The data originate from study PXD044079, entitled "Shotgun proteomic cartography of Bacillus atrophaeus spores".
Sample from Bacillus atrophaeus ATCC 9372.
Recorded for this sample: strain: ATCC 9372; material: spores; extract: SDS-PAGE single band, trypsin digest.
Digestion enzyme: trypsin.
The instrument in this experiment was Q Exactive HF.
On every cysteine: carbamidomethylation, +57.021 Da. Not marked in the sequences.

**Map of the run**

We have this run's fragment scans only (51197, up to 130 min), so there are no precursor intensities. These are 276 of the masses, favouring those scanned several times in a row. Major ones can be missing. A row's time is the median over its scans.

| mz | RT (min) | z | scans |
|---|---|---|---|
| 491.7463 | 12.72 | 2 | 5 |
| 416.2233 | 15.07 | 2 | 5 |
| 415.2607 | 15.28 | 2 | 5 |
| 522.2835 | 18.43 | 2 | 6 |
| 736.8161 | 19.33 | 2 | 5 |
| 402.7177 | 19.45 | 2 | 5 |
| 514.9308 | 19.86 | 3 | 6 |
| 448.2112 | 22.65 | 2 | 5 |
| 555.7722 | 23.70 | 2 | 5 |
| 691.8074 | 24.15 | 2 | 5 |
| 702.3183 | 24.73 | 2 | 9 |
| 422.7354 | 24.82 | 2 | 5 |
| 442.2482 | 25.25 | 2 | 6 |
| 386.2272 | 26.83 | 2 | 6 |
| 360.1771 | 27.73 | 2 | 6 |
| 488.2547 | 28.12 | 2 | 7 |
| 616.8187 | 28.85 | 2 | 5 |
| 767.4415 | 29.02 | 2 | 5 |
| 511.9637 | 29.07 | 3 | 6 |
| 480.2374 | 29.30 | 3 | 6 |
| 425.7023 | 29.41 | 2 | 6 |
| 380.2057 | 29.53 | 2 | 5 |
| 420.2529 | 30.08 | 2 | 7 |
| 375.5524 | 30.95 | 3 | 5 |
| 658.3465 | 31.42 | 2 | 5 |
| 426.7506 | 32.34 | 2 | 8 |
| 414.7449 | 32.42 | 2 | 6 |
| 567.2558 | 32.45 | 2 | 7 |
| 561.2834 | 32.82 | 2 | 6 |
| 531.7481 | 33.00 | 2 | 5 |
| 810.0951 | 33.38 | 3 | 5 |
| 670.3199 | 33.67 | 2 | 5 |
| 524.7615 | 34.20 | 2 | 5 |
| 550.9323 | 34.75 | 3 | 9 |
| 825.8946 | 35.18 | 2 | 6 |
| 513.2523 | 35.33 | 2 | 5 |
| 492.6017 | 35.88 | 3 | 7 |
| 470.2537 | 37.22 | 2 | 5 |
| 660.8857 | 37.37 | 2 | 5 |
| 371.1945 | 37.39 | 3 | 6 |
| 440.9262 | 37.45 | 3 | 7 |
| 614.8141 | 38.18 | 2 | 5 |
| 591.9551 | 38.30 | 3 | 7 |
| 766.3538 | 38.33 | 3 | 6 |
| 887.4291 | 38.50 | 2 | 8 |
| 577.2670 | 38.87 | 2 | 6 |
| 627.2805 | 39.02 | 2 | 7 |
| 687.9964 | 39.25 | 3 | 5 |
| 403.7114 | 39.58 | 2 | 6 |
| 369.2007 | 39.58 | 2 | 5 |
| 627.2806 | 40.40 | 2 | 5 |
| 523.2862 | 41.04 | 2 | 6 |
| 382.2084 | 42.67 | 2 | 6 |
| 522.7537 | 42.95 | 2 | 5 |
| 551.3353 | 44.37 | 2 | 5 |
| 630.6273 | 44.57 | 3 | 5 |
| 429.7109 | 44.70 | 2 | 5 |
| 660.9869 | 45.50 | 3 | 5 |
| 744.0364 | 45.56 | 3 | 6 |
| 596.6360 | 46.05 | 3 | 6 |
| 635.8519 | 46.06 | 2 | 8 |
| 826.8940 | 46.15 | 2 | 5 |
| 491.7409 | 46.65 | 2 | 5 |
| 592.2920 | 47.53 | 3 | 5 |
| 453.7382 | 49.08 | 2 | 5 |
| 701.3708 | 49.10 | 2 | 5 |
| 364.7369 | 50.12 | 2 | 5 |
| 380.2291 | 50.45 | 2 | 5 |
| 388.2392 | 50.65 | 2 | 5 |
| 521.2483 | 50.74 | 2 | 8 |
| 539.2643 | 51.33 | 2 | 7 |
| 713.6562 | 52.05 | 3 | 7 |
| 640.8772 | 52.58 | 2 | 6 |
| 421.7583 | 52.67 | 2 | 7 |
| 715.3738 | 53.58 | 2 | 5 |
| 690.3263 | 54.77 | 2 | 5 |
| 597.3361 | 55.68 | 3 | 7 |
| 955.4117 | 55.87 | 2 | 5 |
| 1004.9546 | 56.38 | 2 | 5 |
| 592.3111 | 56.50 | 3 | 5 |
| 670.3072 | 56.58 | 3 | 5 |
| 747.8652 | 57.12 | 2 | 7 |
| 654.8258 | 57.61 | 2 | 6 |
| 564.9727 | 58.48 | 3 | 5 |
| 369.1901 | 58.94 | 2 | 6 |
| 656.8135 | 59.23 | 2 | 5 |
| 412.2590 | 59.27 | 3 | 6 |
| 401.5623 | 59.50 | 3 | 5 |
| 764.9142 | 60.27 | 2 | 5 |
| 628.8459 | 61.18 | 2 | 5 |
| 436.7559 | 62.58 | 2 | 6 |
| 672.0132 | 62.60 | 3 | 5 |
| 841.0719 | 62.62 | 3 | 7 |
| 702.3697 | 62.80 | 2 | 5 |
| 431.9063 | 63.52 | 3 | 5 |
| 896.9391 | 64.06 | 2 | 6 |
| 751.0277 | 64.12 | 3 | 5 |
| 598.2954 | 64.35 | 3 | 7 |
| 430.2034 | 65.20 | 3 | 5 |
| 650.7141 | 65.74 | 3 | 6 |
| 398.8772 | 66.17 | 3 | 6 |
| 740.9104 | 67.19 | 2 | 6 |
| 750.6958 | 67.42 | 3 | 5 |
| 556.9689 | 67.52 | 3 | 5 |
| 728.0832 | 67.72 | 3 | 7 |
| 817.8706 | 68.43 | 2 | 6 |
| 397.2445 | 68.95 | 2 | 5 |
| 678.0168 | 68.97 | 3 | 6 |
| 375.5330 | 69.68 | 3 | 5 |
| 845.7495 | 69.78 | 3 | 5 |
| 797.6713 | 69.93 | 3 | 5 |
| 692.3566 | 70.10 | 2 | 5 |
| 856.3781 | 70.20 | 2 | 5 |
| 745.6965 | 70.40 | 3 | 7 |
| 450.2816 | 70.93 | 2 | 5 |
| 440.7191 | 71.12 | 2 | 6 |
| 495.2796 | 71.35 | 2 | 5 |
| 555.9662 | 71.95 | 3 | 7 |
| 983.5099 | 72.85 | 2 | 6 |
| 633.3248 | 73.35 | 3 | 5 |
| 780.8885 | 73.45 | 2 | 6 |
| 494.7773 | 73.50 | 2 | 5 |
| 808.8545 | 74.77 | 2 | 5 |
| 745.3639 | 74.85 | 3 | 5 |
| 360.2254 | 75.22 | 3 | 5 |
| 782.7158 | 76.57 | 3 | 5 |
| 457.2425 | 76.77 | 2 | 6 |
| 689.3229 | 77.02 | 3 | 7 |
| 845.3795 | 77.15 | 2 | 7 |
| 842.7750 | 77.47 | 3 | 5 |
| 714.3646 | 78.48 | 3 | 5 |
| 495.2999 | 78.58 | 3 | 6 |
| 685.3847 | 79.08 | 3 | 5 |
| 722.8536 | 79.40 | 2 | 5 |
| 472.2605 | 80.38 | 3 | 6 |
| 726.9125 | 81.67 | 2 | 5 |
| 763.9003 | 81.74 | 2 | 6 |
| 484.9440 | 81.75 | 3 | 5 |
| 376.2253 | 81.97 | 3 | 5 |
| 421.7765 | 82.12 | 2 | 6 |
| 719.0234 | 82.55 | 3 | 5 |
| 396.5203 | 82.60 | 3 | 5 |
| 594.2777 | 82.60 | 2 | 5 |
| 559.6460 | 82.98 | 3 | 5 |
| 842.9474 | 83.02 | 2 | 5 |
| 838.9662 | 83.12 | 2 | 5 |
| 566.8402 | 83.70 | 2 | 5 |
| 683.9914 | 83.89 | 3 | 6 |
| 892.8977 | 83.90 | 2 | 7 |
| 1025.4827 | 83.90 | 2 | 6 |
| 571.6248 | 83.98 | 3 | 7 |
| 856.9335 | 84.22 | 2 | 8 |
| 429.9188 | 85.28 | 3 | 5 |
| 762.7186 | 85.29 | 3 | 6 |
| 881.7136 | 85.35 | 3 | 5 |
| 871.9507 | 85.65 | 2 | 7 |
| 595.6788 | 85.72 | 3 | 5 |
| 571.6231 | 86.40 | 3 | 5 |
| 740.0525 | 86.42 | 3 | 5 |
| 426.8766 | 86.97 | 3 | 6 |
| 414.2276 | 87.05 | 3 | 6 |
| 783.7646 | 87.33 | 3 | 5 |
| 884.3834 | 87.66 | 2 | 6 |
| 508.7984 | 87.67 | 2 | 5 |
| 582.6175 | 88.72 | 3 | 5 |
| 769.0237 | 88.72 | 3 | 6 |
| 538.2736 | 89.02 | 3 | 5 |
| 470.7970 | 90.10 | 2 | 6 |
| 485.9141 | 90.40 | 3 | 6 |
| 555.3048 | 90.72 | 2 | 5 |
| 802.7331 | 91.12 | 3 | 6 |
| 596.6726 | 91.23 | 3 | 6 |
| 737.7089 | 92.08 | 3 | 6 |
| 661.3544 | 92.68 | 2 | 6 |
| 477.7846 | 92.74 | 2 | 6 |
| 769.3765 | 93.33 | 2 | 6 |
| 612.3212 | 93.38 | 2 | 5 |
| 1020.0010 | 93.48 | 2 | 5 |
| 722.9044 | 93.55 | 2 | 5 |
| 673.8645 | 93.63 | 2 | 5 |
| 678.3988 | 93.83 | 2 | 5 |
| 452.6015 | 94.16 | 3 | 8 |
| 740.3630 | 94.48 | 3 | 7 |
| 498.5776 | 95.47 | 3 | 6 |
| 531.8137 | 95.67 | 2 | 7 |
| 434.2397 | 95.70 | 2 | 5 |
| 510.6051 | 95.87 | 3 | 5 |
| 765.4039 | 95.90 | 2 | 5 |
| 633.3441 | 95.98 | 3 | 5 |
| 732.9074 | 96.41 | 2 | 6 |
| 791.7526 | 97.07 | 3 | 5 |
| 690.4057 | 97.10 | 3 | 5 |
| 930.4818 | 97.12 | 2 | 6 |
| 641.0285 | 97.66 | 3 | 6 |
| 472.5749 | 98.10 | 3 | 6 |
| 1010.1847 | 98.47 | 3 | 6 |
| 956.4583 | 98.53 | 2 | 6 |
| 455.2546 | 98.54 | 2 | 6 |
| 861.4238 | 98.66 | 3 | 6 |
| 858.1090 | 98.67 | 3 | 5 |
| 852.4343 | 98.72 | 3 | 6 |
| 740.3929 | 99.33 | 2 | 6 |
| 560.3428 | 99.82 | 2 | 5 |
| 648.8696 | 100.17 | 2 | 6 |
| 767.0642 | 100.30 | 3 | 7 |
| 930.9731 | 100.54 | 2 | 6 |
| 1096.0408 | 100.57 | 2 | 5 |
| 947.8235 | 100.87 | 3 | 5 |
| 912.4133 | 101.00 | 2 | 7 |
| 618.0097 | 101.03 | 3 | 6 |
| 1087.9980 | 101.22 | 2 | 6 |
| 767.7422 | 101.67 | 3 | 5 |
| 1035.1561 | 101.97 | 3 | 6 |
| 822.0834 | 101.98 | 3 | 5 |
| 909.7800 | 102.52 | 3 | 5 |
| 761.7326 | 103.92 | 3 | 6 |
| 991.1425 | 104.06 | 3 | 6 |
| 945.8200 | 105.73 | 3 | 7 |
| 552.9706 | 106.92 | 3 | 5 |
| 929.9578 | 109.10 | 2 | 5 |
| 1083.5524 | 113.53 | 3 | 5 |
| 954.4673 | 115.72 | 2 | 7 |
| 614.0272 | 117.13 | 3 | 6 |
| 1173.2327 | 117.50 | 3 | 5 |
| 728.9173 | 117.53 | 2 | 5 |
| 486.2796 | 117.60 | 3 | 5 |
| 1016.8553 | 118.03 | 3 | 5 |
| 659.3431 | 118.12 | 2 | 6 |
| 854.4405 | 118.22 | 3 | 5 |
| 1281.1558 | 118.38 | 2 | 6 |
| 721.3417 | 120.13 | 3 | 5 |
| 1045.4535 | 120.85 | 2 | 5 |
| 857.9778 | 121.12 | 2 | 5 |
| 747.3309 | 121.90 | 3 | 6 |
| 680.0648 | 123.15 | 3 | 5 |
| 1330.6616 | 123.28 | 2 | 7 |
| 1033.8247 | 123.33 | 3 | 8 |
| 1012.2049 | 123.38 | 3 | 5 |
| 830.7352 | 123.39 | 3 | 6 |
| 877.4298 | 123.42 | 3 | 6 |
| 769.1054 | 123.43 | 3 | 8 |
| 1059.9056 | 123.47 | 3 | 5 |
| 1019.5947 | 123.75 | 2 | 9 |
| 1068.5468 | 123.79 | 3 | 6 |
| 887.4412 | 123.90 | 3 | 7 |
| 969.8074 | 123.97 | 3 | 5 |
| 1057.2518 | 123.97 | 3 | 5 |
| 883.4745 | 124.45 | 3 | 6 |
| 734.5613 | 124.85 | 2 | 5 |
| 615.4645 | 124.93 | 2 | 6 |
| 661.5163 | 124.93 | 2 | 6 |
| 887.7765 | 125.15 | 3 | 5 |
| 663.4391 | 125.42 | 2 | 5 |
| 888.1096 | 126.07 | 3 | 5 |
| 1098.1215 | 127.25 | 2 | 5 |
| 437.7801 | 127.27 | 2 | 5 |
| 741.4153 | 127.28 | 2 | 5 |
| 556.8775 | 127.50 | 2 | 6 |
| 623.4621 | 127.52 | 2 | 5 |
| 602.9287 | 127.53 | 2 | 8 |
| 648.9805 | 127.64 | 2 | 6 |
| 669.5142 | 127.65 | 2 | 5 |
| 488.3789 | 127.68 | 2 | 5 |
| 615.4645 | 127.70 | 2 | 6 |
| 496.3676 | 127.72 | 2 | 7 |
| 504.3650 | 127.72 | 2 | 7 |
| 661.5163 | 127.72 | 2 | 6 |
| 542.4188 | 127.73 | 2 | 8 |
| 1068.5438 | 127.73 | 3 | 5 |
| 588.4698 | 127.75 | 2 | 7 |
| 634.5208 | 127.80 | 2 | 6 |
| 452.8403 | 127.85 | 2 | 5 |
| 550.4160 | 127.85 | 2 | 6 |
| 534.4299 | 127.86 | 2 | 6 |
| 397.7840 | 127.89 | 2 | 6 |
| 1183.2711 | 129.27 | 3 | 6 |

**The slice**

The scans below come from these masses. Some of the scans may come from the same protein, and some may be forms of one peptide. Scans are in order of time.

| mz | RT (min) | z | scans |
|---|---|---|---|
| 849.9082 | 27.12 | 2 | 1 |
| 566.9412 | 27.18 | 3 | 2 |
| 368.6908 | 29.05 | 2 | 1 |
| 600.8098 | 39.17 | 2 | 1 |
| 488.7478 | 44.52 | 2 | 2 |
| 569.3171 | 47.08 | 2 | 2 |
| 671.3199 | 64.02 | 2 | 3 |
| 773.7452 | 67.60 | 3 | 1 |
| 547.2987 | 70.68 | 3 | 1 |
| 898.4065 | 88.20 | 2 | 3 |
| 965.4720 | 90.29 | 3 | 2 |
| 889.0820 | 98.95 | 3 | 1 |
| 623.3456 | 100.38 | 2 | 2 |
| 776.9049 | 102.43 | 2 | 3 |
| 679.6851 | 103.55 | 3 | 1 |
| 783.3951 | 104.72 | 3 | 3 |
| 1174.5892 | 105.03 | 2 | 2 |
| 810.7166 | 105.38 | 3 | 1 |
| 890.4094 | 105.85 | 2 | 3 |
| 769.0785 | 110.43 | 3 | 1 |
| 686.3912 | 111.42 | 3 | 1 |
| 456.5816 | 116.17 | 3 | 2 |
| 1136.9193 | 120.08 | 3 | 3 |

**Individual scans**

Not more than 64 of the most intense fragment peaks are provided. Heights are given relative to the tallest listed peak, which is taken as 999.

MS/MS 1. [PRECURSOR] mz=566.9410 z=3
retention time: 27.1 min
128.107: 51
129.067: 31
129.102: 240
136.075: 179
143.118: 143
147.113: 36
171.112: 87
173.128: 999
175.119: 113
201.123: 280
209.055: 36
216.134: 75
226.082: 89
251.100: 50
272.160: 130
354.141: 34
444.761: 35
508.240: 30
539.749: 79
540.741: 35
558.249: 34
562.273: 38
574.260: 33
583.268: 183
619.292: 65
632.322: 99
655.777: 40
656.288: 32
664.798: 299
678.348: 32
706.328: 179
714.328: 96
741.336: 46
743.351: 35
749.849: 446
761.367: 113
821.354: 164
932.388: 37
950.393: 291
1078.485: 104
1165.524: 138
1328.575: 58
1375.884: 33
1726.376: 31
Peak assignments: Y immonium at 136.075, int. VA-28 at 143.118, int. VA at 171.112, a2 at 173.128, y1 at 175.119, b2 at 201.123, int. SK at 216.134, int. YS at 251.100, b3 at 272.160, int. YSKE at 508.240, y9(2+) at 539.749, y4 at 562.273, y10-18(2+) at 574.260, y10(2+) at 583.268, y5 at 619.292, y11-17(2+) at 656.288, y11(2+) at 664.798, y6 at 706.328, y12(2+) at 714.328, y13-17(2+) at 741.336, y13(2+) at 749.849, y7 at 821.354, y8-18 at 932.388, y8 at 950.393, y9 at 1078.485, y10 at 1165.524, y11 at 1328.575
Peptide: TVAVYSKEDSGSYHR
Certainty: near certain, 99%
Protein: Pyruvate carboxylase (BATR1942_05205, A0ABM5LVT0)

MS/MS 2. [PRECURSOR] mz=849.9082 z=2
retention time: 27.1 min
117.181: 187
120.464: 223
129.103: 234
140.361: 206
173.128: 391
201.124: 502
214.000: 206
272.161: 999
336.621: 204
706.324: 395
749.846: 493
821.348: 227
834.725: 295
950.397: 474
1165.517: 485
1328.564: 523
Same neutral mass as scan 1, at another charge and at about the same time. Shared peaks include that scan's b2, b3, y6, y7, y8, y10, y11 and y13(2+).
Peak assignments: a2 at 173.128, b2 at 201.124, b3 at 272.161, y6 at 706.324, y13(2+) at 749.846, y7 at 821.348, y8 at 950.397, y10 at 1165.517, y11 at 1328.564
Peptide: TVAVYSKEDSGSYHR
Certainty: near certain, 99%
Protein: Pyruvate carboxylase (BATR1942_05205, A0ABM5LVT0)

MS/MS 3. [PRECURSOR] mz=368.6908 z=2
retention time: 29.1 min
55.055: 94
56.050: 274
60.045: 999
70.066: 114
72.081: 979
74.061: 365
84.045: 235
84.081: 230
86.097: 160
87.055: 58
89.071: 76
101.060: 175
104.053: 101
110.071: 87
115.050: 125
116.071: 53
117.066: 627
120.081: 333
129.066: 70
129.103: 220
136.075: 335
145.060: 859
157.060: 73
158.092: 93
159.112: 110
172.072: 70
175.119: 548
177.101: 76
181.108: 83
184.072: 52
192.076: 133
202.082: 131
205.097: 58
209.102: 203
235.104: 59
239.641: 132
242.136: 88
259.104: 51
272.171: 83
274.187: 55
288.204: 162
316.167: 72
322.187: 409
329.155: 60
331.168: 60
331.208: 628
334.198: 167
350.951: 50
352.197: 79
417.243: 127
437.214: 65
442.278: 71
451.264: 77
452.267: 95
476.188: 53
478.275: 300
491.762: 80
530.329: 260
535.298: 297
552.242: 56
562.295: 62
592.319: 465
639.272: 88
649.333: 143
Peak assignments: a1 at 60.045, V immonium at 72.081, int. GG-28 at 87.055, int. GG at 115.050, a2 at 117.066, F immonium at 120.081, b2 at 145.060, y1-17 at 158.092, int. GGG at 172.072, y1 at 175.119, int. GF-28 at 177.101, b3-18 at 184.072, b3 at 202.082, int. GF at 205.097, y4(2+) at 239.641, b4 at 259.104, y2 at 274.187, y3 at 331.208, y4 at 478.275, y5 at 535.298, y6 at 592.319
Peptide: SGGGFGVR
Certainty: near certain, 99%
Protein: Pyruvate carboxylase (BATR1942_05205, A0ABM5LVT0)

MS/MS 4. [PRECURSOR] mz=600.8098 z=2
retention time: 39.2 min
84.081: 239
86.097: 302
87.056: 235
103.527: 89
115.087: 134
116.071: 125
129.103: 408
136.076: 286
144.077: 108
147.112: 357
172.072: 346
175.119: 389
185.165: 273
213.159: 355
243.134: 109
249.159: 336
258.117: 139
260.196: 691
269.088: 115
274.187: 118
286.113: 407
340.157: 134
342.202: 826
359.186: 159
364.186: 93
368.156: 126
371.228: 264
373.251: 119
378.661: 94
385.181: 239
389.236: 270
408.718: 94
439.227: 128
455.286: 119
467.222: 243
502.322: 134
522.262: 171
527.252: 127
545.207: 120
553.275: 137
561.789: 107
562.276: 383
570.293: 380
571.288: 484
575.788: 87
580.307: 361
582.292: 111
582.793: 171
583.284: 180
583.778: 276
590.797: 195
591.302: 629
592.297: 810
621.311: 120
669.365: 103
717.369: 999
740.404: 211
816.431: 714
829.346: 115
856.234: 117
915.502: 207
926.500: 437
Peak assignments: L/I immonium at 86.097, a1 at 87.056, Y immonium at 136.076, a2 at 144.077, b2 at 172.072, y1 at 175.119, a3 at 258.117, b3-17 at 269.088, b3 at 286.113, y5(2+) at 359.186, b4-17 at 368.156, b4 at 385.181, y6(2+) at 408.718, y3 at 467.222, y4 at 580.307, precursor-17(2+) at 592.297, b6 at 621.311, y5 at 717.369, y6 at 816.431, y7 at 915.502
Peptide: NGNVVHLYER
Certainty: near certain, 99%
Protein: Pyruvate carboxylase (BATR1942_05205, A0ABM5LVT0)

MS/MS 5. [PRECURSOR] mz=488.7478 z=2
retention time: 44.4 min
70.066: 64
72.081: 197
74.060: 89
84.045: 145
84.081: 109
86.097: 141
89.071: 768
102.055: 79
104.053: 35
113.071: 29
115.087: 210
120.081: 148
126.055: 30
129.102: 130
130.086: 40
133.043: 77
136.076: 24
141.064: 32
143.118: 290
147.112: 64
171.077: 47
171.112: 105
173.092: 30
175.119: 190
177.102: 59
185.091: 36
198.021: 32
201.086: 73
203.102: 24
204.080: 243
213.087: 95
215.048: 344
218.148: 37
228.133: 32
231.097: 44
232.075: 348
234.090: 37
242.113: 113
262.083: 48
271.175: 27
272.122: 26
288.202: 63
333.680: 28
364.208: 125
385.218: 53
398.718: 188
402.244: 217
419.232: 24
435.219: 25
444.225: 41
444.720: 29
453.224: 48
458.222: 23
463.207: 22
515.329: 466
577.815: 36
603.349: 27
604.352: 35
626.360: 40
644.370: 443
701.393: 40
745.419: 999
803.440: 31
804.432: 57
Peak assignments: T immonium at 74.060, E-18 immonium at 84.045, L/I immonium at 86.097, E immonium at 102.055, C(cam) immonium at 133.043, y1 at 175.119, int. TE-28 at 203.102, a2 at 204.080, int. TE-18 at 213.087, int. LN at 228.133, int. TE at 231.097, b2 at 232.075, int. CT-28 at 234.090, int. CT at 262.083, y2-17 at 271.175, y2 at 288.202, y6-18(2+) at 364.208, y3-17 at 385.218, y3 at 402.244, y7-18(2+) at 444.225, y7(2+) at 453.224, int. TELN at 458.222, y4 at 515.329, y5-18 at 626.360, y5 at 644.370, y6 at 745.419
Peptide: ACTELNIR
Certainty: near certain, 99%
Protein: Pyruvate carboxylase (BATR1942_05205, A0ABM5LVT0)

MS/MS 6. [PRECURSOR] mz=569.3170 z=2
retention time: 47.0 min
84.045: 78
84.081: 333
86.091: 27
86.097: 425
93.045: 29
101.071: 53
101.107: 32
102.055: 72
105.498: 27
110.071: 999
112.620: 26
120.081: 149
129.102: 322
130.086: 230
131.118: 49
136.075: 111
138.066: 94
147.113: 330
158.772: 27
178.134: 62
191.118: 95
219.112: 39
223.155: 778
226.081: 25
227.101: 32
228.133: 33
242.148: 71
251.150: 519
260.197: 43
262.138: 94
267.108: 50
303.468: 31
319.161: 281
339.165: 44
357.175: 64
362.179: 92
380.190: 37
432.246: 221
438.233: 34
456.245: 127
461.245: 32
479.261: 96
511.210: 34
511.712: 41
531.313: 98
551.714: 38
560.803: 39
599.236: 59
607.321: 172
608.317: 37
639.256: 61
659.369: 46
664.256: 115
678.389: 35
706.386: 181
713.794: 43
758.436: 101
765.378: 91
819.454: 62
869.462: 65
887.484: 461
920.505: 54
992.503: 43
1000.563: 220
Peak assignments: E-18 immonium at 84.045, K-17 immonium at 84.081, L/I immonium at 86.097, Q immonium at 101.071, K immonium at 101.107, E immonium at 102.055, H immonium at 110.071, y1-18 at 129.102, y1-17 at 130.086, y1 at 147.113, a2 at 223.155, int. VQ at 228.133, b2 at 251.150, y2 at 262.138, y3 at 319.161, int. EVQ-18 at 339.165, int. EVQ at 357.175, b3-18 at 362.179, b3 at 380.190, y4 at 432.246, int. EVQV at 456.245, b4-18 at 461.245, b4 at 479.261, y5 at 531.313, precursor-17(2+) at 560.803, b5 at 607.321, y6 at 659.369, a6 at 678.389, b6 at 706.386, y7 at 758.436, y8-18 at 869.462, y8 at 887.484, y9 at 1000.563
Peptide: HIEVQVIGDK
Certainty: near certain, 99%
Protein: Pyruvate carboxylase (BATR1942_05205, A0ABM5LVT0)

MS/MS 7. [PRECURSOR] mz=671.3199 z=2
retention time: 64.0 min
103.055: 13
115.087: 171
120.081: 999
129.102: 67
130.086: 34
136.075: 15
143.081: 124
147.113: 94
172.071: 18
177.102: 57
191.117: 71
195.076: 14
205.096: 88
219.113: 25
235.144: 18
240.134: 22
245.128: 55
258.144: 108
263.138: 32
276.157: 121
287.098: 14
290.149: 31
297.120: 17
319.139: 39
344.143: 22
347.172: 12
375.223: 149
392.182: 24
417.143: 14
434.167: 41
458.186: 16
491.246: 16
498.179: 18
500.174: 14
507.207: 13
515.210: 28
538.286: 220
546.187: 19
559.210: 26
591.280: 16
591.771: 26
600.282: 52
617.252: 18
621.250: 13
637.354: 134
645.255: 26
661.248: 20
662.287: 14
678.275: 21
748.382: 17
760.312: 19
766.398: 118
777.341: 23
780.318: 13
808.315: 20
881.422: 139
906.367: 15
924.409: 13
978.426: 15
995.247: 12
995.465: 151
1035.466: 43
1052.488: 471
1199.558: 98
Peak assignments: a2 at 115.087, F immonium at 120.081, y1-18 at 129.102, y1-17 at 130.086, Y immonium at 136.075, b2 at 143.081, y1 at 147.113, int. GN at 172.071, int. FG-28 at 177.102, int. AF-28 at 191.117, int. FG at 205.096, int. AF at 219.113, int. VY-28 at 235.144, y2-18 at 258.144, int. VY at 263.138, y2 at 276.157, int. GND at 287.098, b3 at 290.149, int. FGN at 319.139, int. DEV at 344.143, b4 at 347.172, y3 at 375.223, int. EVY at 392.182, int. FGND at 434.167, int. NDEV at 458.186, int. EVYV at 491.246, int. DEVY at 507.207, y4 at 538.286, b6-17 at 559.210, y10-18(2+) at 591.280, y10-17(2+) at 591.771, y10(2+) at 600.282, y5 at 637.354, y6-18 at 748.382, y6 at 766.398, y7 at 881.422, y8 at 995.465, y9-17 at 1035.466, y9 at 1052.488, y10 at 1199.558
Peptide: AAFGNDEVYVEK
Certainty: near certain, 99%
Protein: Pyruvate carboxylase (BATR1942_05205, A0ABM5LVT0)

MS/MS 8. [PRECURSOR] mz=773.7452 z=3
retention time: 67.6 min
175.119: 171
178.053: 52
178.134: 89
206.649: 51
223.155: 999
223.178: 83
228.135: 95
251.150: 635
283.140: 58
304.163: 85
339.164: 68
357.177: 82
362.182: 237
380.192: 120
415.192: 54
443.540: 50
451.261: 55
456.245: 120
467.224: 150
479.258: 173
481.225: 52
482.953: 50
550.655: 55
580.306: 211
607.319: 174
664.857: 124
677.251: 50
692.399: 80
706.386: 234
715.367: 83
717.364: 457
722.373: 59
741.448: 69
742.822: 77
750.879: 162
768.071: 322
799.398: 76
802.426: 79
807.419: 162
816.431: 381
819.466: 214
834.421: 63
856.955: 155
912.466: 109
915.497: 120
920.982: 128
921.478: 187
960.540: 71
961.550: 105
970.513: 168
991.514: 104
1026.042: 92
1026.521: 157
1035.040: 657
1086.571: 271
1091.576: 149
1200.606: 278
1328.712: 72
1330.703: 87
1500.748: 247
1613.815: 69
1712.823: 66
Against scan 4, this peptide measures about 1118.61 Da heavier. The peaks in common include that scan's y1, y3, y4, y5, y6 and y7.
Peak assignments: y1 at 175.119, a2 at 223.155, int. VQ at 228.135, b2 at 251.150, y2 at 304.163, int. EVQ-18 at 339.164, int. EVQ at 357.177, b3-18 at 362.182, b3 at 380.192, int. GDKN at 415.192, int. EVQV at 456.245, y3 at 467.224, b4 at 479.258, y4 at 580.306, b5 at 607.319, y11(2+) at 664.857, b6 at 706.386, y5 at 717.364, y12(2+) at 722.373, y13(2+) at 750.879, precursor-17(3+) at 768.071, y6-17 at 799.398, y14(2+) at 807.419, y6 at 816.431, b7 at 819.466, y15(2+) at 856.955, y16-17(2+) at 912.466, y7 at 915.497, y16(2+) at 920.982, y16(2+) M+1 at 921.478, y17(2+) at 970.513, b9 at 991.514, y18-18(2+) at 1026.042, y18-17(2+) at 1026.521, y18(2+) at 1035.040, y9 at 1086.571, y19(2+) at 1091.576, y10 at 1200.606, y11 at 1328.712, y13 at 1500.748, y14 at 1613.815
Peptide: HIEVQVIGDKNGNVVHLYER
Certainty: near certain, 99%
Protein: Pyruvate carboxylase (BATR1942_05205, A0ABM5LVT0)

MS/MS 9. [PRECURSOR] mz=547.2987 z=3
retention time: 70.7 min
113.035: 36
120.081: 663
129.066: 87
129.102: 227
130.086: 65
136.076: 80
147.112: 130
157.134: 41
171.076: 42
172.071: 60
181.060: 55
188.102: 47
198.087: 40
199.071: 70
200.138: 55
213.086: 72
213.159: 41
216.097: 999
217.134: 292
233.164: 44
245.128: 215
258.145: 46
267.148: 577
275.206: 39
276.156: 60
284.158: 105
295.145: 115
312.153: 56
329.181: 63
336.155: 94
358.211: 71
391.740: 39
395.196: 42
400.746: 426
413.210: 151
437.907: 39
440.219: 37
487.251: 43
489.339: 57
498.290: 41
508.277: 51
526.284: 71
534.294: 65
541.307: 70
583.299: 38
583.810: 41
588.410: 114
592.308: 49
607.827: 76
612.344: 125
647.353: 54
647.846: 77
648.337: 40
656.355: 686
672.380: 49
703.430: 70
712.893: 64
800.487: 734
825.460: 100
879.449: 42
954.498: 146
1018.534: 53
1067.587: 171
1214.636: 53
Peak assignments: F immonium at 120.081, y1-18 at 129.102, y1-17 at 130.086, y1 at 147.112, a2 at 188.102, b2-18 at 198.087, b2-17 at 199.071, int. AK at 200.138, b2 at 216.097, int. PF-28 at 217.134, int. PF at 245.128, y2-18 at 258.145, y2 at 276.156, b3-17 at 312.153, b3 at 329.181, int. IPF at 358.211, y3 at 413.210, y11(3+) at 437.907, int. PFLE at 487.251, y9(2+) at 534.294, y4 at 541.307, y10(2+) at 607.827, y5 at 612.344, y11-18(2+) at 647.353, y11-17(2+) at 647.846, y11(2+) at 656.355, y12(2+) at 712.893, y7 at 825.460, y8 at 954.498, y9 at 1067.587
Peptide: TNIPFLENVAKHEK
Certainty: near certain, 99%
Protein: Pyruvate carboxylase (BATR1942_05205, A0ABM5LVT0)

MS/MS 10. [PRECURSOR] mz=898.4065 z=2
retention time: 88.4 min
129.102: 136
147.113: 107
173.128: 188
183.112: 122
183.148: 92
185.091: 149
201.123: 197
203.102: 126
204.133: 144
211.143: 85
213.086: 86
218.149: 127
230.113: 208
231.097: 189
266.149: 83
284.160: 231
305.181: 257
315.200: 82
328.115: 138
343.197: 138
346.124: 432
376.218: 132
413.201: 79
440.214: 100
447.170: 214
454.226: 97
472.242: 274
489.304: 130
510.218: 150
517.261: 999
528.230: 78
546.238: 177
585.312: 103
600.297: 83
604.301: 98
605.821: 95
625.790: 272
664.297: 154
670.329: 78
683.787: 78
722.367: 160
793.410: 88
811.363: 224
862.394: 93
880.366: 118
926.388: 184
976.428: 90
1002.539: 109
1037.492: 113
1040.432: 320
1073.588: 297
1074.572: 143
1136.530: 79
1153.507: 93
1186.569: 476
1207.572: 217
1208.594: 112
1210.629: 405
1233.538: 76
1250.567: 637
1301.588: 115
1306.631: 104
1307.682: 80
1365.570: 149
Peak assignments: y1-18 at 129.102, y1 at 147.113, a2 at 173.128, b2-18 at 183.112, int. PL-28 at 183.148, int. DP-28 at 185.091, b2 at 201.123, int. TT at 203.102, y2 at 204.133, int. PL at 211.143, int. DP at 213.086, int. TE at 231.097, b3-18 at 284.160, y3 at 305.181, int. TED-18 at 328.115, int. TED at 346.124, b4-18 at 413.201, int. DPLN at 440.214, int. TTED at 447.170, y5 at 517.261, b5-18 at 528.230, b5 at 546.238, y6-64 at 600.297, y11(2+) at 625.790, y6 at 664.297, y7 at 811.363, y8-64 at 862.394, y8 at 926.388, y9-64 at 976.428, y9 at 1040.432, y10 at 1153.507, y11-64 at 1186.569, y11-17 at 1233.538, y11 at 1250.567
Peptide: VTTEDPLNDFM[+15.9949]PDTGK
Certainty: near certain, 99%
Protein: Pyruvate carboxylase (BATR1942_05205, A0ABM5LVT0)
Probable second peptide in the scan: TGAIEIHADEVAVLSAAK (2+, m/z 897.98): y2 at 218.149, b3 at 230.113, b4 at 343.197, y4 at 376.218, b5 at 472.242, y5 at 489.304, y10 at 1002.539, b10 at 1037.492

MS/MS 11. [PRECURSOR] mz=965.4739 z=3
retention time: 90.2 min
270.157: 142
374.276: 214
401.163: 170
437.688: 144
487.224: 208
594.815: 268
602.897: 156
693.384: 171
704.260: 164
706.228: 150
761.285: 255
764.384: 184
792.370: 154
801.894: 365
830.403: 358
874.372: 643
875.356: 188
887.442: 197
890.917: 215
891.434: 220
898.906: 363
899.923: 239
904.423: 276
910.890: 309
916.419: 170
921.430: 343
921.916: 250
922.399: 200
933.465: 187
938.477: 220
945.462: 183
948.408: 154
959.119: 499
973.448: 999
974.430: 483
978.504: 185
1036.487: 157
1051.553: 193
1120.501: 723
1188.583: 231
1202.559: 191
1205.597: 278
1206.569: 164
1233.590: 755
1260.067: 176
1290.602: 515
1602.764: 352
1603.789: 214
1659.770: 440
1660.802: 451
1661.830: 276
Peak assignments: y3 at 374.276, b7(2+) at 437.688, b8(2+) at 487.224, y10(2+) at 594.815, y6 at 693.384, b5 at 704.260, b6 at 761.285, y14(2+) at 801.894, y15(2+) at 830.403, b7 at 874.372, b16(2+) at 921.430, y8 at 938.477, precursor-17(3+) at 959.119, b8 at 973.448, y9 at 1051.553, b9 at 1120.501, b21(2+) at 1202.559, a10 at 1205.597, b10 at 1233.590, b22(2+) at 1260.067, b11 at 1290.602, y14 at 1602.764
Peptide: RCEEEGIVFIGPTSEHLNMFGDKVK via the M+2 peak
Certainty: near certain, 99%
Protein: Pyruvate carboxylase (BATR1942_05205, A0ABM5LVT0)

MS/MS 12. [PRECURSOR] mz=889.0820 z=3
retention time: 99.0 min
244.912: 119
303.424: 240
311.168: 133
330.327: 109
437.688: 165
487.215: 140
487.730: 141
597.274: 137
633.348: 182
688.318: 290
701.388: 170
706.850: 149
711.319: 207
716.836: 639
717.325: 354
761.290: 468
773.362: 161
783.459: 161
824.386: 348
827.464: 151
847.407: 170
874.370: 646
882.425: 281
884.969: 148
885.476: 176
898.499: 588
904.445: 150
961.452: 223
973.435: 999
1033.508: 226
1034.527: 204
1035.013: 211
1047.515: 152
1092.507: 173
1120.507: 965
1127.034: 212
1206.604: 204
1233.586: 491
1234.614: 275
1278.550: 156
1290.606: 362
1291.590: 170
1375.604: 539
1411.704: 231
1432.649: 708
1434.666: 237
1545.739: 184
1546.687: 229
Peak assignments: b7(2+) at 437.688, b8(2+) at 487.215, y5 at 597.274, y12(2+) at 688.318, y6 at 711.319, y13(2+) at 716.836, b6 at 761.290, y14(2+) at 773.362, y7 at 824.386, b7 at 874.370, y8 at 961.452, b8 at 973.435, a9 at 1092.507, b9 at 1120.507, b10 at 1233.586, b11 at 1290.606, y12 at 1375.604, y13 at 1432.649, y14 at 1545.739
Peptide: RCEEEGIVFIGPTSEHLNMFGDK
Certainty: very likely, 90%
Protein: Pyruvate carboxylase (BATR1942_05205, A0ABM5LVT0)

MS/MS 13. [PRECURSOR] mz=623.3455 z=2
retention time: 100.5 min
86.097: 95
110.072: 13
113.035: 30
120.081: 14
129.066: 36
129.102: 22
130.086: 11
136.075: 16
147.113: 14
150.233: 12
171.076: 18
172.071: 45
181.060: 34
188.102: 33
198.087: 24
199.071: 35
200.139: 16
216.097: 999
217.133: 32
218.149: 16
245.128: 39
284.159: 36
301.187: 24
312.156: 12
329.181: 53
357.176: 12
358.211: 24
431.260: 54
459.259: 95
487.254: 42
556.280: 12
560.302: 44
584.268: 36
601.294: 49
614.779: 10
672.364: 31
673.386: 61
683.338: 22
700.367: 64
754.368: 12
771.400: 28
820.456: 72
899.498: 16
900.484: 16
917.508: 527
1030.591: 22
Against scan 9, the neutral mass is about 394.20 Da lighter. Recurring here: that scan's b2, b3 and y1. Moved by the same mass, divided by the ion's charge: scan 9's y5 to 218.149 (y2 here), y7 to 431.260 (y4 here), y8 to 560.302 (y5 here), y9 to 673.386 (y6 here), y11(2+) to 459.259 (y8(2+) here).
Peak assignments: L/I immonium at 86.097, F immonium at 120.081, y1-18 at 129.102, y1-17 at 130.086, y1 at 147.113, a2 at 188.102, b2-18 at 198.087, b2-17 at 199.071, y2-18 at 200.139, b2 at 216.097, int. PF-28 at 217.133, y2 at 218.149, int. PF at 245.128, a3 at 301.187, b3-17 at 312.156, b3 at 329.181, int. LEN at 357.176, int. IPF at 358.211, y4 at 431.260, y8(2+) at 459.259, int. PFLE at 487.254, b5-17 at 556.280, y5 at 560.302, int. PFLEN at 601.294, y6 at 673.386, int. PFLENV at 700.367, y7 at 820.456, y8-18 at 899.498, y8-17 at 900.484, y8 at 917.508, y9 at 1030.591
Peptide: TNIPFLENVAK
Certainty: near certain, 99%
Protein: Pyruvate carboxylase (BATR1942_05205, A0ABM5LVT0)

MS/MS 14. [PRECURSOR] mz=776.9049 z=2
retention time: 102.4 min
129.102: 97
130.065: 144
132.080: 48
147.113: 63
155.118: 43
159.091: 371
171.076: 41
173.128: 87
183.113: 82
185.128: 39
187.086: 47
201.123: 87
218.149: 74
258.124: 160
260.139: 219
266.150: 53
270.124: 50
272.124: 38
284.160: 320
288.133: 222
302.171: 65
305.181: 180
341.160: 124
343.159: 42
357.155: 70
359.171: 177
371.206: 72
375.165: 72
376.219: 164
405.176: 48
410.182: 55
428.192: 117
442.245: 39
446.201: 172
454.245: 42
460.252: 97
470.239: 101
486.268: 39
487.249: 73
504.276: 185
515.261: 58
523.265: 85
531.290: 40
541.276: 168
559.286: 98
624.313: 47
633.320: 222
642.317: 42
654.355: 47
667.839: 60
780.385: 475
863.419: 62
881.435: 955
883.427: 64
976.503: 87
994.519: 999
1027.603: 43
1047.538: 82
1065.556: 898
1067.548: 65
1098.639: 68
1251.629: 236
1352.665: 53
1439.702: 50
Peak assignments: y1-18 at 129.102, y1 at 147.113, W immonium at 159.091, a2 at 173.128, b2-18 at 183.113, int. AL at 185.128, b2 at 201.123, y2 at 218.149, int. WA at 258.124, int. TW-28 at 260.139, int. TW-18 at 270.124, b3-18 at 284.160, int. TW at 288.133, b3 at 302.171, y3 at 305.181, int. TWA-18 at 341.160, int. STW-18 at 357.155, int. TWA at 359.171, int. WAL at 371.206, int. STW at 375.165, y4 at 376.219, int. FEQ at 405.176, int. STWA at 446.201, b4-18 at 470.239, y5-18 at 486.268, y5-17 at 487.249, y5 at 504.276, a5 at 531.290, b5-18 at 541.276, b5 at 559.286, y6 at 633.320, b6-18 at 654.355, y12-18(2+) at 667.839, y7 at 780.385, y8-18 at 863.419, y8 at 881.435, y9-18 at 976.503, y9 at 994.519, y10-18 at 1047.538, y10 at 1065.556, y11 at 1251.629, y13 at 1439.702
Peptide: LSTWALTFEQASAK
Certainty: near certain, 99%
Protein: Pyruvate carboxylase (BATR1942_05205, A0ABM5LVT0)

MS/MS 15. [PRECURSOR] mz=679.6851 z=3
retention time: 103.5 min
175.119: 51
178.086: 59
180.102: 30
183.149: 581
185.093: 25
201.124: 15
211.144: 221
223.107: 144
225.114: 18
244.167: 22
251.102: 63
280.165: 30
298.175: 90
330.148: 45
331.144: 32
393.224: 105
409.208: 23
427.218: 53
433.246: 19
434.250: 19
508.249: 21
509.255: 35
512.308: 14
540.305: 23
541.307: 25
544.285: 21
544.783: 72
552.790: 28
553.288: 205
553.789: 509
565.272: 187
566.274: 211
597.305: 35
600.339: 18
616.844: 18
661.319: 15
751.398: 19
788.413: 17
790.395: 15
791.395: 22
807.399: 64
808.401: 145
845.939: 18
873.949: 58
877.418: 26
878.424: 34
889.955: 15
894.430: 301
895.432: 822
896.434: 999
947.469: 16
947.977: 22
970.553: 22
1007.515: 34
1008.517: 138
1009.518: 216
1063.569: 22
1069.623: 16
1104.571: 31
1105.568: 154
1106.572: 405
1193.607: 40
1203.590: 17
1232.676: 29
Peak assignments: y2 at 244.167, y5 at 600.339, y10(2+) at 616.844, y13(2+) at 788.413, y15(2+) at 873.949, y16(2+) at 947.469, y16(2+) M+1 at 947.977, y8 at 970.553, y9 at 1069.623, y10 at 1232.676
Peptide: AAFGNDEVYVEKLIENPK via the M+1 peak
Certainty: likely, 80%
Protein: Pyruvate carboxylase (BATR1942_05205, A0ABM5LVT0), if the peptide is right

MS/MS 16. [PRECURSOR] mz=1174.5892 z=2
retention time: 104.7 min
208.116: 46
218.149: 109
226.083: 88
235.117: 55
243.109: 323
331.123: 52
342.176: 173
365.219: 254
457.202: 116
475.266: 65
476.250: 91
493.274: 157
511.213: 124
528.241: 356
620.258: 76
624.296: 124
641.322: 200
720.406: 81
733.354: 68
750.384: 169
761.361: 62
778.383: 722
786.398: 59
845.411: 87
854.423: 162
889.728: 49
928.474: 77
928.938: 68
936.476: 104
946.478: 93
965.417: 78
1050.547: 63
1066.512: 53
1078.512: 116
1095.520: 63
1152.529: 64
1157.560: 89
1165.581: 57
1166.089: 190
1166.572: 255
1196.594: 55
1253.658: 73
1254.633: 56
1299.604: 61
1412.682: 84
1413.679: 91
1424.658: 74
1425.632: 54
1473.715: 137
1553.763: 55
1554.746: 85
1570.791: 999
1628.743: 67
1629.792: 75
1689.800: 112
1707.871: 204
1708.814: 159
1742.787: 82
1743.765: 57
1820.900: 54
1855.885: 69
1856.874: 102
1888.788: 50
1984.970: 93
Peak assignments: y2 at 218.149, b2-17 at 226.083, int. HP at 235.117, b2 at 243.109, int. SEN at 331.123, b3 at 342.176, y3 at 365.219, b4 at 457.202, y4-18 at 475.266, y4-17 at 476.250, y4 at 493.274, b5-17 at 511.213, b5 at 528.241, b6-17 at 624.296, b6 at 641.322, y6 at 720.406, a7 at 750.384, b7-17 at 761.361, b7 at 778.383, y15-18(2+) at 845.411, y15(2+) at 854.423, y8 at 936.476, y17(2+) at 946.478, b10-17 at 1078.512, b10 at 1095.520, b11 at 1152.529, precursor-18(2+) at 1165.581, precursor-17(2+) at 1166.089, y11 at 1253.658, b12 at 1299.604, b13 at 1412.682, b13 M+1 at 1413.679, y13 at 1473.715, y14-17 at 1553.763, y14 at 1570.791, b15 at 1628.743, y15-18 at 1689.800, y15 at 1707.871, b16 at 1742.787, y16 at 1820.900, b17 at 1855.885, b17 M+1 at 1856.874
Peptide: NQVDAIHPGYGFLSENIQFAK
Certainty: near certain, 99%
Protein: Pyruvate carboxylase (BATR1942_05205, A0ABM5LVT0)

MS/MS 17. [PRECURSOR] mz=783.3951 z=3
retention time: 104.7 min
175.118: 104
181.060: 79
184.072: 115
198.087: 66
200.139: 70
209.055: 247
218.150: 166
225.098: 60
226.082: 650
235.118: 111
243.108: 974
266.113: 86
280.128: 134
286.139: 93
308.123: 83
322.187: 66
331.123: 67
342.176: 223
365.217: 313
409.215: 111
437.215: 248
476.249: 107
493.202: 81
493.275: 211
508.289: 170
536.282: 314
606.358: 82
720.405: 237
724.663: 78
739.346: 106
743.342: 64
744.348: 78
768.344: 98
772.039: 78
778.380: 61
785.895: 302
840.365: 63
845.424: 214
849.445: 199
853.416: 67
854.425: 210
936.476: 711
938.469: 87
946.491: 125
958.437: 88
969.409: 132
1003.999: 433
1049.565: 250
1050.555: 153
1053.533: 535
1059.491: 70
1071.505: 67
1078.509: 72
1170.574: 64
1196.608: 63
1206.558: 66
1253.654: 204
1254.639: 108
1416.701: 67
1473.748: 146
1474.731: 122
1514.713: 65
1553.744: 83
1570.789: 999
The same neutral mass as scan 16, at another charge and at about the same time. The peaks in common include scan 16's y3, y4, y6, y8, y11, y14, y15(2+) and y17(2+).
Peak assignments: y2-18 at 200.139, y2 at 218.150, b2-18 at 225.098, b2-17 at 226.082, int. HP at 235.118, b2 at 243.108, int. VDA at 286.139, int. AIH at 322.187, int. SEN at 331.123, b3 at 342.176, y3 at 365.217, int. DAIH at 437.215, y4-17 at 476.249, y4 at 493.275, y5 at 606.358, y6 at 720.405, b7 at 778.380, y14(2+) at 785.895, y15-18(2+) at 845.424, y7 at 849.445, y15(2+) at 854.425, y8 at 936.476, y17(2+) at 946.491, y18(2+) at 1003.999, y9 at 1049.565, y19(2+) at 1053.533, y11 at 1253.654, y12 at 1416.701, y13 at 1473.748, y14-17 at 1553.744, y14 at 1570.789
Peptide: NQVDAIHPGYGFLSENIQFAK
Certainty: near certain, 99%
Protein: Pyruvate carboxylase (BATR1942_05205, A0ABM5LVT0)

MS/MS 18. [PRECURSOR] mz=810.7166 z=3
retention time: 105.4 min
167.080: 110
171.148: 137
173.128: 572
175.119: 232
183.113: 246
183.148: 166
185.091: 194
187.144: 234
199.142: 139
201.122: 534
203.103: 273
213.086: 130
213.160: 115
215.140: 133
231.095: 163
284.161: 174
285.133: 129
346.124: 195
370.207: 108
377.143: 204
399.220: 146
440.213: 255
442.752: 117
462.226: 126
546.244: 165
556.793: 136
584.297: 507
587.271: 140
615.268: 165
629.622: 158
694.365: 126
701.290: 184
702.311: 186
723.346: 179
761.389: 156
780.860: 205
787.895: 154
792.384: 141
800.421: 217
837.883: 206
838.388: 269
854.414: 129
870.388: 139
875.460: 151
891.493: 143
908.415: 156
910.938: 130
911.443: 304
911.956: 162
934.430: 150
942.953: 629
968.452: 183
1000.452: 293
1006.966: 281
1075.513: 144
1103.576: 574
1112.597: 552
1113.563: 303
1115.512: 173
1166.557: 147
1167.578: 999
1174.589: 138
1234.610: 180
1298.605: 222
Relative to scan 10, the neutral mass is about 634.33 Da heavier. Recurring here: that scan's b2 and b5. Shifted by that mass, divided by the ion's charge: scan 10's y6 to 1298.605 (y11 here), y11(2+) to 942.953 (y16(2+) here).
Peak assignments: a2 at 173.128, y1 at 175.119, b2-18 at 183.113, b2 at 201.122, b3-18 at 284.161, int. TED at 346.124, int. NDF at 377.143, y6(2+) at 399.220, int. DPLN at 440.213, b5 at 546.244, y10(2+) at 584.297, y12(2+) at 723.346, y13(2+) at 780.860, y14(2+) at 837.883, y14(2+) M+1 at 838.388, y16-17(2+) at 934.430, y16(2+) at 942.953, y17(2+) at 1000.452, y10-64 at 1103.576, y19(2+) at 1115.512, y10 at 1167.578, y11 at 1298.605
Peptide: VTTEDPLNDFMPDTGKIM[+15.9949]AYR
Certainty: near certain, 99%
Protein: Pyruvate carboxylase (BATR1942_05205, A0ABM5LVT0)

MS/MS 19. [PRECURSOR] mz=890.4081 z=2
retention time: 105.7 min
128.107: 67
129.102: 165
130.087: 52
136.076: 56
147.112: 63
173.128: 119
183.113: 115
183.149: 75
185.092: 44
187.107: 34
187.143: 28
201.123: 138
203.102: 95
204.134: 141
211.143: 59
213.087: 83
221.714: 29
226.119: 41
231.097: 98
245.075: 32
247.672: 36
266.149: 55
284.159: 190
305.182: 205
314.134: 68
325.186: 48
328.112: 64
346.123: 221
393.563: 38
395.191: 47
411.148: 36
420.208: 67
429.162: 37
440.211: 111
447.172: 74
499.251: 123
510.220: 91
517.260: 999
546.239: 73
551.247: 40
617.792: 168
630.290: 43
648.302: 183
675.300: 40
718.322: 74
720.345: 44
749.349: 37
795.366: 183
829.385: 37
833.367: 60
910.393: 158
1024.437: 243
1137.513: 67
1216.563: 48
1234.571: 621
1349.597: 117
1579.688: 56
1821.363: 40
Compared with scan 10, the neutral mass is about 16.00 Da lighter. The peaks in common include scan 10's b2, b5, y1, y2, y3 and y5. Moved by the same mass: scan 10's y6 to 648.302, y7 to 795.366, y8 to 910.393, y9 to 1024.437, y10 to 1137.513.
Peak assignments: y1-18 at 129.102, y1-17 at 130.087, y1 at 147.112, a2 at 173.128, b2-18 at 183.113, int. PL-28 at 183.149, int. DP-28 at 185.092, y2-17 at 187.107, b2 at 201.123, int. TT at 203.102, y2 at 204.134, int. PL at 211.143, int. DP at 213.087, int. TE at 231.097, int. ED at 245.075, b3-18 at 284.159, y3 at 305.182, int. PDT at 314.134, int. PLN at 325.186, int. TED-18 at 328.112, int. TED at 346.123, y4 at 420.208, int. DPLN at 440.211, int. TTED at 447.172, y5-18 at 499.251, y5 at 517.260, b5 at 546.239, y11(2+) at 617.792, y6-18 at 630.290, y6 at 648.302, y12(2+) at 675.300, int. PLNDFM at 718.322, y7 at 795.366, y8 at 910.393, y9 at 1024.437, y10 at 1137.513, y11-18 at 1216.563, y11 at 1234.571, y12 at 1349.597, y14 at 1579.688
Peptide: VTTEDPLNDFMPDTGK
Certainty: near certain, 99%
Protein: Pyruvate carboxylase (BATR1942_05205, A0ABM5LVT0)

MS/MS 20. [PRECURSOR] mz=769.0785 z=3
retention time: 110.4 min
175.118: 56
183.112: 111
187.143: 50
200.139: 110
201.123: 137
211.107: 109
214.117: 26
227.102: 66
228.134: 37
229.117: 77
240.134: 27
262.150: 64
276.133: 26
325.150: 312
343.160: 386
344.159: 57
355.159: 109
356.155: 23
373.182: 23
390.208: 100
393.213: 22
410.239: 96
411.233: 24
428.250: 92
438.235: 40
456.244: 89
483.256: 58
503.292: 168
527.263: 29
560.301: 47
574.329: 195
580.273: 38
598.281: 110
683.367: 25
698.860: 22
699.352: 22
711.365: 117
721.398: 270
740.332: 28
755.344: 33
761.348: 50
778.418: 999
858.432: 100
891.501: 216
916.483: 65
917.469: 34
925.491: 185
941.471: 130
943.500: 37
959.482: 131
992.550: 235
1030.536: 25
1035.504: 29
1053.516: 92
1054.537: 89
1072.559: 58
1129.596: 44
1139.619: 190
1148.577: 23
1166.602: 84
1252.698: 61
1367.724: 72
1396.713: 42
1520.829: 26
Peak assignments: y1 at 175.118, int. NI-28 at 200.139, a2 at 201.123, b2-18 at 211.107, int. VN at 214.117, int. PE at 227.102, int. NI at 228.134, b2 at 229.117, y2 at 262.150, int. GFA at 276.133, b3-18 at 325.150, b3 at 343.160, int. PEQ at 355.159, y3-17 at 373.182, y3 at 390.208, a4 at 428.250, b4-18 at 438.235, b4 at 456.244, int. PEQK at 483.256, y4 at 503.292, b9(2+) at 527.263, y5 at 574.329, int. PEQKD at 598.281, b12-18(2+) at 698.860, b12-17(2+) at 699.352, int. PEQKDI at 711.365, y6 at 721.398, y7 at 778.418, y8 at 891.501, y16-18(2+) at 916.483, y16(2+) at 925.491, y9 at 992.550, y18-17(2+) at 1030.536, b9-18 at 1035.504, b9 at 1053.516, y10 at 1139.619, b10 at 1166.602, y11 at 1252.698, y12 at 1367.724, b12-18 at 1396.713
Peptide: EVNIPEQKDIFTIGFAIQSR
Certainty: near certain, 99%
Protein: Pyruvate carboxylase (BATR1942_05205, A0ABM5LVT0)

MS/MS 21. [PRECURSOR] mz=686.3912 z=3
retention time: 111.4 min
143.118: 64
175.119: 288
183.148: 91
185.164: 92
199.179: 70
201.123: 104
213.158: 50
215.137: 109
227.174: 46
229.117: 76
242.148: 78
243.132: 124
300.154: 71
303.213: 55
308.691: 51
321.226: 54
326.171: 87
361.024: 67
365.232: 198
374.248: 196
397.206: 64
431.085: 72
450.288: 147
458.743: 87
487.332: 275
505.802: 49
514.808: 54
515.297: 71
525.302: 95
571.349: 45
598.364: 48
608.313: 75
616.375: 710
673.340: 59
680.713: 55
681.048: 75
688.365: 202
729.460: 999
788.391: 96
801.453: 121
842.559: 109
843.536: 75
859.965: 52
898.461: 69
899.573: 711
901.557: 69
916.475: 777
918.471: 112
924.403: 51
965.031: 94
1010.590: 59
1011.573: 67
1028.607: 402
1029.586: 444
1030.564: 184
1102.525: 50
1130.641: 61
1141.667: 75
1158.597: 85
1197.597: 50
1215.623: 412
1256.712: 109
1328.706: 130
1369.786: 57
Peak assignments: y1 at 175.119, int. II-28 at 199.179, int. ID-28 at 201.123, int. IE-28 at 215.137, int. II at 227.174, int. ID at 229.117, int. IE at 243.132, int. IDA at 300.154, y2 at 303.213, y5(2+) at 308.691, b3-18 at 321.226, int. PID at 326.171, y6(2+) at 365.232, y3 at 374.248, int. PIDA at 397.206, y8(2+) at 450.288, b8(2+) at 458.743, y4 at 487.332, y9-18(2+) at 505.802, y9(2+) at 514.808, b5 at 525.302, y10(2+) at 571.349, y5-18 at 598.364, b11(2+) at 608.313, y5 at 616.375, precursor-17(3+) at 680.713, precursor-17(3+) M+1 at 681.048, b6 at 688.365, y6 at 729.460, b7 at 801.453, y15(2+) at 859.965, b8-18 at 898.461, y8 at 899.573, b8 at 916.475, y17(2+) at 965.031, y9-18 at 1010.590, y9-17 at 1011.573, y9 at 1028.607, b10 at 1158.597, b11-18 at 1197.597, b11 at 1215.623, y11 at 1256.712, b12 at 1328.706, y12 at 1369.786
Peptide: KPIDAYLDIEGIIEIAKR
Certainty: near certain, 99%
Protein: Pyruvate carboxylase (BATR1942_05205, A0ABM5LVT0)

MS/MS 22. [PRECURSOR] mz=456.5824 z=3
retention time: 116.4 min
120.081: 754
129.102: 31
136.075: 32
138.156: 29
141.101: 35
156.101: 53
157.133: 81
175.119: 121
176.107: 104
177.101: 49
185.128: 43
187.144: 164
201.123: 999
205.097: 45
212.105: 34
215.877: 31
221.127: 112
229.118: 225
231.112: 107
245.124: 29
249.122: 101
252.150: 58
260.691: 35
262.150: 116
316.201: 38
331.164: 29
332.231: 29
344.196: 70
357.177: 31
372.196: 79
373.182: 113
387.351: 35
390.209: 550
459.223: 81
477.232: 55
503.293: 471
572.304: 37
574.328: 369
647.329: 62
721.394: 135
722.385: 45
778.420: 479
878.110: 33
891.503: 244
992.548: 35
Compared with scan 20, this peptide measures about 937.49 Da lighter. Recurring here: scan 20's y2, y3, y4, y5, y6, y7, y8 and y9. Moved by the same mass: that scan's b10 to 229.118 (b2 here).
Peak assignments: F immonium at 120.081, int. AI-28 at 157.133, y1 at 175.119, int. GF-28 at 177.101, int. AI at 185.128, a2 at 201.123, int. GF at 205.097, int. FT-28 at 221.127, b2 at 229.118, int. FT-18 at 231.112, y2-17 at 245.124, int. FT at 249.122, y4(2+) at 252.150, y2 at 262.150, y3-18 at 372.196, y3-17 at 373.182, y3 at 390.209, b4-18 at 459.223, b4 at 477.232, y4 at 503.293, b5-18 at 572.304, y5 at 574.328, y6 at 721.394, y7 at 778.420, y8 at 891.503, y9 at 992.548
Peptide: DIFTIGFAIQSR
Certainty: near certain, 99%
Protein: Pyruvate carboxylase (BATR1942_05205, A0ABM5LVT0)

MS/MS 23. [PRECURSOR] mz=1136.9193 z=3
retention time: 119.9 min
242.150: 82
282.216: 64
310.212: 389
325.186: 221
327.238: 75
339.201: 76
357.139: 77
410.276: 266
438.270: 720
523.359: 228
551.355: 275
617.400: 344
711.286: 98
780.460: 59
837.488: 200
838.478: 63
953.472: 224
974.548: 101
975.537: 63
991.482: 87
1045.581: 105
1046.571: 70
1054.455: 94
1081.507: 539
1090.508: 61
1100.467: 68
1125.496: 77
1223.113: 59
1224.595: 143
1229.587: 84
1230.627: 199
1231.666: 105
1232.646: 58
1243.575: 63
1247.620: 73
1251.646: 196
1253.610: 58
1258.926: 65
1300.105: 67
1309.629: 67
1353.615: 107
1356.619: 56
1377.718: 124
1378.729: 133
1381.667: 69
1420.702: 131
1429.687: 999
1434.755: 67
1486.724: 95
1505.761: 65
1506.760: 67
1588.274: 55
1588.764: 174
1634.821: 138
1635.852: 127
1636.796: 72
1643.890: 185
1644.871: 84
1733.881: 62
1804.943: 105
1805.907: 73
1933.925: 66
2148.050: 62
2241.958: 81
Peak assignments: b3 at 242.150, int. IPV at 310.212, b4 at 339.201, int. PGSD at 357.139, a5 at 410.276, b5 at 438.270, a6 at 523.359, b6 at 551.355, y5 at 617.400, y6 at 780.460, y7 at 837.488, y8 at 974.548, y9 at 1045.581, y22(2+) at 1223.113, y23(2+) at 1251.646, y12 at 1377.718, y12 M+1 at 1378.729, y27-18(2+) at 1420.702, y27(2+) at 1429.687, y13 at 1505.761, y13 M+1 at 1506.760, y14 at 1634.821, y15 at 1733.881, y16 at 1804.943
Peptide: AGIPVIPGSDGPAETLEAVEQFGQAHGYPFIIK
Certainty: near certain, 99%
Protein: Pyruvate carboxylase (BATR1942_05205, A0ABM5LVT0)

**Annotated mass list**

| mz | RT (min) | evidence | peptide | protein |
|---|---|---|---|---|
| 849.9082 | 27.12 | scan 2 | TVAVYSKEDSGSYHR | Pyruvate carboxylase (A0ABM5LVT0) |
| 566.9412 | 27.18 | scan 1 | TVAVYSKEDSGSYHR | Pyruvate carboxylase (A0ABM5LVT0) |
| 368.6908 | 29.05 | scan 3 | SGGGFGVR | Pyruvate carboxylase (A0ABM5LVT0) |
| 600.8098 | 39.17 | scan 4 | NGNVVHLYER | Pyruvate carboxylase (A0ABM5LVT0) |
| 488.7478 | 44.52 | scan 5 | ACTELNIR | Pyruvate carboxylase (A0ABM5LVT0) |
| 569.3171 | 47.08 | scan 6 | HIEVQVIGDK | Pyruvate carboxylase (A0ABM5LVT0) |
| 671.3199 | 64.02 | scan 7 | AAFGNDEVYVEK | Pyruvate carboxylase (A0ABM5LVT0) |
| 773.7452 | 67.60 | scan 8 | HIEVQVIGDKNGNVVHLYER | Pyruvate carboxylase (A0ABM5LVT0) |
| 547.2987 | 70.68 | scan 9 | TNIPFLENVAKHEK | Pyruvate carboxylase (A0ABM5LVT0) |
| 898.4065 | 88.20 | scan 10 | VTTEDPLNDFM[+15.9949]PDTGK | Pyruvate carboxylase (A0ABM5LVT0) |
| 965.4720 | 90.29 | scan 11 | RCEEEGIVFIGPTSEHLNMFGDKVK via the M+2 peak | Pyruvate carboxylase (A0ABM5LVT0) |
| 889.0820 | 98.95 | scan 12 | RCEEEGIVFIGPTSEHLNMFGDK | Pyruvate carboxylase (A0ABM5LVT0) |
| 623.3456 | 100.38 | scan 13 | TNIPFLENVAK | Pyruvate carboxylase (A0ABM5LVT0) |
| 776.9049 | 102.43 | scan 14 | LSTWALTFEQASAK | Pyruvate carboxylase (A0ABM5LVT0) |
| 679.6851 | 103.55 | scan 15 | AAFGNDEVYVEKLIENPK via the M+1 peak (uncertain) | Pyruvate carboxylase (A0ABM5LVT0), if the peptide is right |
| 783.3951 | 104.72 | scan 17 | NQVDAIHPGYGFLSENIQFAK | Pyruvate carboxylase (A0ABM5LVT0) |
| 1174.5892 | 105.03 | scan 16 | NQVDAIHPGYGFLSENIQFAK | Pyruvate carboxylase (A0ABM5LVT0) |
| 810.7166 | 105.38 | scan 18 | VTTEDPLNDFMPDTGKIM[+15.9949]AYR | Pyruvate carboxylase (A0ABM5LVT0) |
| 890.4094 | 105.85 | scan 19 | VTTEDPLNDFMPDTGK | Pyruvate carboxylase (A0ABM5LVT0) |
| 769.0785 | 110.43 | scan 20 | EVNIPEQKDIFTIGFAIQSR | Pyruvate carboxylase (A0ABM5LVT0) |
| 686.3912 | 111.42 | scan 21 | KPIDAYLDIEGIIEIAKR | Pyruvate carboxylase (A0ABM5LVT0) |
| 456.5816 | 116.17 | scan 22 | DIFTIGFAIQSR | Pyruvate carboxylase (A0ABM5LVT0) |
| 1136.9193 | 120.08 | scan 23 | AGIPVIPGSDGPAETLEAVEQFGQAHGYPFIIK | Pyruvate carboxylase (A0ABM5LVT0) |

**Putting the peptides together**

- Scans 1, 2, 3, 4, 5, 6, 7, 8, 9, 10, 11, 12, 13, 14, 16, 17, 18, 19, 20, 21, 22 and 23: 19 peptides of Pyruvate carboxylase (BATR1942_05205, A0ABM5LVT0). These scans cover residues 25-47, 61-124, 132-164, 196-207, 214-233, 330-378, 401-414 and 429-442 of its 1149 residues. Scan 15 may belong here too.